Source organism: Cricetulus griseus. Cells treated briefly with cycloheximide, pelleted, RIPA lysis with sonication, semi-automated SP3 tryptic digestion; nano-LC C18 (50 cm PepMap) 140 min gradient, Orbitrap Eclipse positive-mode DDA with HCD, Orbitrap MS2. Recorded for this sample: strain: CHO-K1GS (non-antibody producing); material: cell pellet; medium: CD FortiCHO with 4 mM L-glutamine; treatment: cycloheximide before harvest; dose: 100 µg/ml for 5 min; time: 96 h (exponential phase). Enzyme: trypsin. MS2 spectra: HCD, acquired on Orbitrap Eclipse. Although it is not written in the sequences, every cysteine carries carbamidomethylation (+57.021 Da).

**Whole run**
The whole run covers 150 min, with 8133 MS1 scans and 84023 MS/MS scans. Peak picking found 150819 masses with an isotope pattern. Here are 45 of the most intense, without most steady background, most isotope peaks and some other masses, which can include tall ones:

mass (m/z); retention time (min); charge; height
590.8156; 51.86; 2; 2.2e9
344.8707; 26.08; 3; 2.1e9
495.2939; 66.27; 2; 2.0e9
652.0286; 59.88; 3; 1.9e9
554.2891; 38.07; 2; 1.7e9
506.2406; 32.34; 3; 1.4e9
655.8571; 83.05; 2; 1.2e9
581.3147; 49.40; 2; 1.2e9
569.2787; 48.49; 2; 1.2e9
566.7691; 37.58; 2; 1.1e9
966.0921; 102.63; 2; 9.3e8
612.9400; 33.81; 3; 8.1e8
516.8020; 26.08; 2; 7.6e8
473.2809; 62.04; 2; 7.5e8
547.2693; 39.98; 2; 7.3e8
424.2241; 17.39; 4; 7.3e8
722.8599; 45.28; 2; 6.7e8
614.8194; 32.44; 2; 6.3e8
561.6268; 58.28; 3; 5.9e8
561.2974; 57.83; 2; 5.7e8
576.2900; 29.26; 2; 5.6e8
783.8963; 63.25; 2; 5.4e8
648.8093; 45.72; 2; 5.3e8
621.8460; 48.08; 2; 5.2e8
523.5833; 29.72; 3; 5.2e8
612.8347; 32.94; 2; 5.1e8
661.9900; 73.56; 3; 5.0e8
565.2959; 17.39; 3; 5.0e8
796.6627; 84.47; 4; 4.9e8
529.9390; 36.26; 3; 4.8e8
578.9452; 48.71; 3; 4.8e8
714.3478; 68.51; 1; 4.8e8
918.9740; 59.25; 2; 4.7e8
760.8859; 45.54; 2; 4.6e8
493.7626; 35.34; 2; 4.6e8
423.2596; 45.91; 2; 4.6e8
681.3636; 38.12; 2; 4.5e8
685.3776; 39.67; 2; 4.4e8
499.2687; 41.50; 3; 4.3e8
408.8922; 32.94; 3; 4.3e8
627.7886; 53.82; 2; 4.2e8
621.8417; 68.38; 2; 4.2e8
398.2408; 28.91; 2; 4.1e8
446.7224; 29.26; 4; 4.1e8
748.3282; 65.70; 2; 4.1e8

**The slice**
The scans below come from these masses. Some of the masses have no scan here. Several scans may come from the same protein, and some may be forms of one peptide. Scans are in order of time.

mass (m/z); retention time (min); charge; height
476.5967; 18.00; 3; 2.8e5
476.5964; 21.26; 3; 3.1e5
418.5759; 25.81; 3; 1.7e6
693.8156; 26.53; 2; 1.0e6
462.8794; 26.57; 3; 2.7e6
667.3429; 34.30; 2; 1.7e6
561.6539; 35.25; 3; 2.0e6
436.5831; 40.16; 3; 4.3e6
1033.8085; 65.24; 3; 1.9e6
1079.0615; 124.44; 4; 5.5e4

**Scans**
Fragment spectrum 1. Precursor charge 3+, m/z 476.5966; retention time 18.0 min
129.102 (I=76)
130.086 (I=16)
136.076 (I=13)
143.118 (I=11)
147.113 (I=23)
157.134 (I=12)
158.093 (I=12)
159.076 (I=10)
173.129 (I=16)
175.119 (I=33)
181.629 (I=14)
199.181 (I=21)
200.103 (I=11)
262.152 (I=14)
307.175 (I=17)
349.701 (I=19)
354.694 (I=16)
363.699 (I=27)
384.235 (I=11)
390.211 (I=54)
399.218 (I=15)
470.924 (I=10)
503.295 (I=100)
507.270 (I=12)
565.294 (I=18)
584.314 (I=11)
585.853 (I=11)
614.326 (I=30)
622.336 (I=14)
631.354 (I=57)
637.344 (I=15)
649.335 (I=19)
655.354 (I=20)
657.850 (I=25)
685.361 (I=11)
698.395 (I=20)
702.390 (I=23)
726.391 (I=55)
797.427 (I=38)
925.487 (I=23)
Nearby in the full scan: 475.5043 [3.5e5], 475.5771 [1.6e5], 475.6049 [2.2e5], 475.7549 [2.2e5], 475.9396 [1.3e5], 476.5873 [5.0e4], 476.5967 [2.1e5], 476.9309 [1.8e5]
Proposed peptide: LNRPSSAAQLQSR, almost certain, 99%
Protein: Unconventional myosin-XIX (Myo19, A0A9J7GBR3)
Peak identities:
ion	m/z
y(1)	175.119
y(2)	262.152
y(3)	390.211
y(4)	503.295
y(5)	631.354
y(6)	702.390
y(12)(2+)	657.850
b(3)	384.235
b(6)	655.354
b(7)	726.391
b(7)(2+)	363.699
b(8)	797.427
b(8)(2+)	399.218
b(9)	925.487
y(1)-NH3	158.093
y(5)-NH3	614.326
y(5)-H2O(2+)	307.175
y(6)-NH3	685.361
y(12)-NH3(2+)	649.335
b(6)-H2O	637.344
b(7)-H2O(2+)	354.694
a(7)	698.395
prec-NH3(3+)	470.924
internal SA	159.076
internal AQ	200.103

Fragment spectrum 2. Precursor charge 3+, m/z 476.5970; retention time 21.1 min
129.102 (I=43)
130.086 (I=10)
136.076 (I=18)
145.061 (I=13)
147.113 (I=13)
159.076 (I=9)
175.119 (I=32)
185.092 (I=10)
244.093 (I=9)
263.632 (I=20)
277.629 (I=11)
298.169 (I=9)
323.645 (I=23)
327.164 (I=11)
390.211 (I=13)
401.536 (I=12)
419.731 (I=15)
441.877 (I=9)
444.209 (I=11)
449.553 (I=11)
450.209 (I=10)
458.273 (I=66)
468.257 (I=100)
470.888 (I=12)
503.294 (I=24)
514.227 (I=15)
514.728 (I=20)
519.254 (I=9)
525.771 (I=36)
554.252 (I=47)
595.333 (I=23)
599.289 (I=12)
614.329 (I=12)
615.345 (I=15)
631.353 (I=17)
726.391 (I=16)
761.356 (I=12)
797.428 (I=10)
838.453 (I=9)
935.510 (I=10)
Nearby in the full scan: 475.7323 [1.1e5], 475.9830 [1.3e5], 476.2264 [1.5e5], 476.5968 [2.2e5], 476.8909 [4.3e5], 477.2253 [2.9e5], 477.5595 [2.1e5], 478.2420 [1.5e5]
Same precursor as scan 1, but 3 min later. Recurring here: scan 1's b(7), b(8), y(1), y(3), y(4) and y(5).
Proposed peptide: LNRPSSAAQLQSR, highly likely, 90%
Protein: Unconventional myosin-XIX (Myo19, A0A9J7GBR3)
Peak identities:
ion	m/z
y(1)	175.119
y(3)	390.211
y(4)	503.294
y(5)	631.353
b(7)	726.391
b(8)	797.428
y(5)-NH3	614.329
Apparently also in the isolation window: SGSM[+15.9949]DPSGVHPSVR [z=3] - b(2) 145.061, y(4) 458.273, y(5) 595.333, y(8) 838.453, y(9) 935.510

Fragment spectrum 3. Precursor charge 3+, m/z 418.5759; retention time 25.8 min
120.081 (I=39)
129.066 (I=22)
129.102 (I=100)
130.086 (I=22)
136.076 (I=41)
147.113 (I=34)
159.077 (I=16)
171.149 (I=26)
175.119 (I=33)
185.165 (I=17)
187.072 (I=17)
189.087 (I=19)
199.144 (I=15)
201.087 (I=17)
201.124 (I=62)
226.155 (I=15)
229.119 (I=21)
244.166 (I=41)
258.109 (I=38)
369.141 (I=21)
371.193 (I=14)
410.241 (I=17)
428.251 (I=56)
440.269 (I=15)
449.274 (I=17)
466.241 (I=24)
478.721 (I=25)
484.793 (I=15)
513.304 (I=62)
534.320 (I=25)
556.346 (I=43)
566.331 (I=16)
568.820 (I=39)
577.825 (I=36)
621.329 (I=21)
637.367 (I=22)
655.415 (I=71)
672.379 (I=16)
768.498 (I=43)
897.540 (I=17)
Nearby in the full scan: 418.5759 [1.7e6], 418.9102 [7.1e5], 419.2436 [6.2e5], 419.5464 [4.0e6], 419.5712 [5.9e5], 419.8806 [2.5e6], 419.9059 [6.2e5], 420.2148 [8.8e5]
Proposed peptide: VEGAEIVKPSPK, almost certain, 99%
Protein: E3 ubiquitin-protein ligase RBBP6 (Rbbp6, A0A9J7FVJ3)
Peak identities:
ion	m/z
y(1)	147.113
y(2)	244.166
y(4)	428.251
y(5)	556.346
y(6)	655.415
y(7)	768.498
y(8)	897.540
y(8)(2+)	449.274
y(9)(2+)	484.793
y(10)(2+)	513.304
y(11)(2+)	577.825
b(2)	229.119
y(1)-H2O	129.102
y(1)-NH3	130.086
y(2)-H2O	226.155
y(4)-H2O	410.241
y(8)-H2O(2+)	440.269
y(11)-H2O(2+)	568.820
a(2)	201.124
internal GA	129.066
internal EG-CO	159.077
internal EG	187.072
internal AE	201.087
internal EGA	258.109
internal GAEI	371.193

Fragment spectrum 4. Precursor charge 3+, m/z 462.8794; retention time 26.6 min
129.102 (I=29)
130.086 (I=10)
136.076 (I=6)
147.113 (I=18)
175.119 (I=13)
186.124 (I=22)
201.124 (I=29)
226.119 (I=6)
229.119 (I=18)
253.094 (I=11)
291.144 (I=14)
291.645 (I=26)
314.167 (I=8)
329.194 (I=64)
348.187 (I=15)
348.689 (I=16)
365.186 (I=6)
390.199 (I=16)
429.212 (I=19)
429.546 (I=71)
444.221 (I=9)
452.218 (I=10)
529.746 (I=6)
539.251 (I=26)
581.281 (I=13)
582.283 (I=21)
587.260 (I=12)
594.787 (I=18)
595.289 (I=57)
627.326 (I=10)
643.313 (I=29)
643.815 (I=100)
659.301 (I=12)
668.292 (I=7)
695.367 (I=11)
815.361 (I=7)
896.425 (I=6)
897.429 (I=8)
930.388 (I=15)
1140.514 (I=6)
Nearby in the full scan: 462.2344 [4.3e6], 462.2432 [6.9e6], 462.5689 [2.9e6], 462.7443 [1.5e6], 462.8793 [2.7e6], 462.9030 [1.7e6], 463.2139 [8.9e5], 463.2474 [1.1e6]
Proposed peptide: NVDKDFESSSMK, almost certain, 99%
Protein: E3 ubiquitin-protein ligase RBBP6 (Rbbp6, A0A9J7FVJ3)
Peak identities:
ion	m/z
y(1)	147.113
y(3)	365.186
y(4)	452.218
y(5)	539.251
y(6)	668.292
y(7)	815.361
y(8)	930.388
y(9)(2+)	529.746
y(10)(2+)	587.260
y(1)-H2O	129.102
y(1)-NH3	130.086
a(2)	186.124

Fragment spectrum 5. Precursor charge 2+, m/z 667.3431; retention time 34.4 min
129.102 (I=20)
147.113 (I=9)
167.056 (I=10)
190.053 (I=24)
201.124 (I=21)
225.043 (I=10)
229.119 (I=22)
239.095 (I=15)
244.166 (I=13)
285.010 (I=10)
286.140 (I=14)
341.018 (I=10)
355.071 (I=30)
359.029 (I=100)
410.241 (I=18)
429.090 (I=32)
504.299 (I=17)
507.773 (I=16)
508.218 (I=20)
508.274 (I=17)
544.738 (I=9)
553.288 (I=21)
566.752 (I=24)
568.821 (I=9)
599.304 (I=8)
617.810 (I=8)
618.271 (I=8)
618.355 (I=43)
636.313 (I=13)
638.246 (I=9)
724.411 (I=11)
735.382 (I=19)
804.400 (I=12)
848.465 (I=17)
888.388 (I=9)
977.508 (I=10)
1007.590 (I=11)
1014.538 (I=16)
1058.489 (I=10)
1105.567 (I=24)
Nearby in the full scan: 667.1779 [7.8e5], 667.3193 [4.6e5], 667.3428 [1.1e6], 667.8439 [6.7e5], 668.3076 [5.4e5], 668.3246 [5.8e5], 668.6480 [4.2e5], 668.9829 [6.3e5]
Relative to scan 3, the neutral mass is about 79.97 Da heavier. Recurring here: that scan's b(2), y(1) and y(2). Shifted by that mass: scan 3's y(4) to 508.218, y(5) to 636.313, y(6) to 735.382, y(7) to 848.465, y(8) to 977.508.
Proposed peptide: VEGAEIVKPS[+79.9663]PK, almost certain, 98%
Protein: E3 ubiquitin-protein ligase RBBP6 (Rbbp6, A0A9J7FVJ3)
Peak identities:
ion	m/z
y(1)	147.113
y(2)	244.166
y(4)	508.218
y(5)	636.313
y(6)	735.382
y(7)	848.465
y(8)	977.508
y(10)	1105.567
y(10)(2+)	553.288
y(11)(2+)	617.810
b(2)	229.119
b(3)	286.140
b(6)	599.304
y(1)-H2O	129.102
y(4)-H3PO4	410.241
y(10)-H3PO4	1007.590
y(10)-H3PO4(2+)	504.299
y(11)-H3PO4(2+)	568.821
a(2)	201.124
prec-H3PO4(2+)	618.355

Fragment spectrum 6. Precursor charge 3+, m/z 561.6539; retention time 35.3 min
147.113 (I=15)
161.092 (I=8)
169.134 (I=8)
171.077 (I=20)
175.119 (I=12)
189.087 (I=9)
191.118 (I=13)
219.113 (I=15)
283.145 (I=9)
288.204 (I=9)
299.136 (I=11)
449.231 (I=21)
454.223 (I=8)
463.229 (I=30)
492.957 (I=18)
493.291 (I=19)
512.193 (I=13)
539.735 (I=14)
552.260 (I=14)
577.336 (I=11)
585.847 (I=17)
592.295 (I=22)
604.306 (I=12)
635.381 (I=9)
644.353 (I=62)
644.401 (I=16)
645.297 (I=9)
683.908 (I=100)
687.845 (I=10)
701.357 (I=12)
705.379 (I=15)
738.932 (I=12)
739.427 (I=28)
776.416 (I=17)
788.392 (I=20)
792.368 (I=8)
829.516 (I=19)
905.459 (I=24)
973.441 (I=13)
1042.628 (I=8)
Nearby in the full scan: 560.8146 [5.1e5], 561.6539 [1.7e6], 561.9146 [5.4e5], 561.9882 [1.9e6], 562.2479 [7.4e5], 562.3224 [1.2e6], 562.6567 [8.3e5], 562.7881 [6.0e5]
Proposed peptide: STQPVQNVGKPSSIIK, almost certain, 99%
Protein: E3 ubiquitin-protein ligase RBBP6 (Rbbp6, A0A9J7FVJ3)
Peak identities:
ion	m/z
y(1)	147.113
y(6)	644.401
y(8)	829.516
y(10)	1042.628
y(11)(2+)	585.847
y(12)(2+)	635.381
y(13)(2+)	683.908
b(2)	189.087
y(11)-NH3(2+)	577.336
y(14)-H2O(2+)	738.932
y(14)-NH3(2+)	739.427
b(2)-H2O	171.077
b(3)-H2O	299.136
a(2)	161.092

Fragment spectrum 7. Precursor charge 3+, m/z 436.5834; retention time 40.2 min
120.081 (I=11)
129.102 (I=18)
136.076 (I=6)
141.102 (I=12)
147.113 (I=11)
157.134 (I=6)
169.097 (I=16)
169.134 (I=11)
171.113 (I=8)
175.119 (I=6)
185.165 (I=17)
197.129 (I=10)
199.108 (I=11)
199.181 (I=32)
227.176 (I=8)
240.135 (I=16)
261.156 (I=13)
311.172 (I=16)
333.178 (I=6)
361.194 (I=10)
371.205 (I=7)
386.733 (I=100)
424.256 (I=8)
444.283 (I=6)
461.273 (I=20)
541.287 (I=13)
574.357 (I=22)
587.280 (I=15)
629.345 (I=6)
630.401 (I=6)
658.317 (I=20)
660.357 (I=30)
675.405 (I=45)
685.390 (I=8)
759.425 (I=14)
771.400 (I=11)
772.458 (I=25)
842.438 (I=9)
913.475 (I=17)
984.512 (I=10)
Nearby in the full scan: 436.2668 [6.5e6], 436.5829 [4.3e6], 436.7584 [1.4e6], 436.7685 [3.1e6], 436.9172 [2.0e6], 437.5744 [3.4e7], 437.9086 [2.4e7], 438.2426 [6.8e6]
Proposed peptide: LLPAAALASEHSK, almost certain, 99%
Protein: E3 ubiquitin-protein ligase RBBP6 (Rbbp6, A0A9J7FVJ3)
Peak identities:
ion	m/z
y(1)	147.113
y(3)	371.205
y(5)	587.280
y(6)	658.317
y(7)	771.400
y(8)	842.438
y(9)	913.475
y(10)	984.512
y(11)(2+)	541.287
y(11)(3+)	361.194
b(2)	227.176
y(1)-H2O	129.102
a(2)	199.181
internal PAA	240.135
internal PAAA	311.172
internal PAAAL	424.256
Apparently also in the isolation window: VPTISINK [z=2] - b(2) 197.129, y(2) 261.156, y(4) 461.273, y(5) 574.357, y(6) 675.405, y(7) 772.458

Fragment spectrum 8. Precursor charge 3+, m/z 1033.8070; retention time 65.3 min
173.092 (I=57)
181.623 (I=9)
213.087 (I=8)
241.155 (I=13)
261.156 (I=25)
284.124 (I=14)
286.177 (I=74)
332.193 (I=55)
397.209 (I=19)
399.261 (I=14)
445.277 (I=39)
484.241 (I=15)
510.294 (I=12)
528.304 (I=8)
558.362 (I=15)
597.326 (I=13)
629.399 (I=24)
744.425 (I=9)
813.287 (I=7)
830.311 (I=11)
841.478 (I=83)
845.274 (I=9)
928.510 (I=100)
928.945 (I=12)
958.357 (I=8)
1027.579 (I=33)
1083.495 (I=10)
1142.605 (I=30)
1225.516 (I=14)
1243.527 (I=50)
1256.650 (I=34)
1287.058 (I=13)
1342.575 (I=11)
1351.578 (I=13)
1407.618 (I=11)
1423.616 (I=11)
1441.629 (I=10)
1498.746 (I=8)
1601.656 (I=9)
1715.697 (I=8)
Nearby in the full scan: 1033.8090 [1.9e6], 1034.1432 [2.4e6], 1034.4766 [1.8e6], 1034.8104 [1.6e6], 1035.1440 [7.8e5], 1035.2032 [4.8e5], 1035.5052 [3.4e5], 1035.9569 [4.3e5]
Proposed peptide: TALLESDDHTCPTCNQNDVSPDALIANK, almost certain, 99%
Protein: E3 ubiquitin-protein ligase RBBP6 (Rbbp6, A0A9J7FVJ3)
Peak identities:
ion	m/z
y(2)	261.156
y(3)	332.193
y(4)	445.277
y(5)	558.362
y(6)	629.399
y(7)	744.425
y(8)	841.478
y(9)	928.510
y(10)	1027.579
y(11)	1142.605
y(12)	1256.650
y(14)	1498.746
y(17)(2+)	928.945
y(25)(2+)	1407.618
b(2)	173.092
b(3)	286.177
b(4)	399.261
b(5)	528.304
b(10)	1083.495
b(11)	1243.527
b(13)	1441.629
b(14)	1601.656
b(15)	1715.697
y(24)-NH3(2+)	1342.575
b(5)-H2O	510.294
b(6)-H2O	597.326
b(11)-H2O	1225.516
b(13)-H2O	1423.616
internal PD	213.087
internal PDA	284.124
internal PDAL	397.209

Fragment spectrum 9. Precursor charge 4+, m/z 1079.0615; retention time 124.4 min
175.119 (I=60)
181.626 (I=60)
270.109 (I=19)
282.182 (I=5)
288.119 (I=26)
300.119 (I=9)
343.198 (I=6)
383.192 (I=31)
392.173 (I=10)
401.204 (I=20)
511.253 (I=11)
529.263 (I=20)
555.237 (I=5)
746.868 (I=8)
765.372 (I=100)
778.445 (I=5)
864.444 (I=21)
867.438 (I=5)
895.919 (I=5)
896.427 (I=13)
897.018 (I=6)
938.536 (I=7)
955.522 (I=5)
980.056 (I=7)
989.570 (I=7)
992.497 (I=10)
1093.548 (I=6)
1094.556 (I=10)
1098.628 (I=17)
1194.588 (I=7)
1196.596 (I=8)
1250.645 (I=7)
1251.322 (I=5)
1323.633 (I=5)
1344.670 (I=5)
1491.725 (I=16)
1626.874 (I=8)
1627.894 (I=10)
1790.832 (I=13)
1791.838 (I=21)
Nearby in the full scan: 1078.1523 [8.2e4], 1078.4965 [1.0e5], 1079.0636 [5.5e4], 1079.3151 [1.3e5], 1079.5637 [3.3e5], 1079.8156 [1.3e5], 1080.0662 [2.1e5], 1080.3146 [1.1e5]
Proposed peptide: DATLQPPLQDILHALPALIQTATTPSDPAETTQVPLYCGR, highly likely, 90%
Protein: Unconventional myosin-XIX (Myo19, A0A9J7GBR3)
Peak identities:
ion	m/z
y(1)	175.119
y(3)	392.173
y(4)	555.237
y(6)	765.372
y(6)(2+)	383.192
y(7)	864.444
y(8)	992.497
y(9)	1093.548
y(10)	1194.588
y(11)	1323.633
y(13)	1491.725
y(16)	1790.832
y(16)(2+)	895.919
b(3)	288.119
b(4)	401.204
b(5)	529.263
b(15)	1626.874
b(3)-H2O	270.109
b(5)-H2O	511.253
internal ALP	282.182
internal PSD	300.119
internal TLQ	343.198
y(16) isotope	1791.838

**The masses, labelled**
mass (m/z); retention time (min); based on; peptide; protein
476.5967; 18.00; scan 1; LNRPSSAAQLQSR; Myo19
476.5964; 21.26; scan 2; LNRPSSAAQLQSR; Myo19
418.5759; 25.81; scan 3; VEGAEIVKPSPK; Rbbp6
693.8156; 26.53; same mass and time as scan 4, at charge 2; NVDKDFESSSMK; Rbbp6
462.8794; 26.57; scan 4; NVDKDFESSSMK; Rbbp6
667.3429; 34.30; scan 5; VEGAEIVKPS[+79.9663]PK; Rbbp6
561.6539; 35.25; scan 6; STQPVQNVGKPSSIIK; Rbbp6
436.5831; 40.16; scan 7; LLPAAALASEHSK; Rbbp6
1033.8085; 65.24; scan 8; TALLESDDHTCPTCNQNDVSPDALIANK; Rbbp6
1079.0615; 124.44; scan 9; DATLQPPLQDILHALPALIQTATTPSDPAETTQVPLYCGR; Myo19

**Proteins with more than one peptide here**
- Scans 1, 2 and 9: 2 peptides of Unconventional myosin-XIX (Myo19, A0A9J7GBR3). These scans cover residues 508-520 and 716-755 of its 977 residues.
- Scans 3, 4, 5, 6, 7 and 8: 5 peptides of E3 ubiquitin-protein ligase RBBP6 (Rbbp6, A0A9J7FVJ3). These scans cover residues 286-313, 438-450, 1154-1165, 1169-1180 and 1335-1350 of its 1790 residues.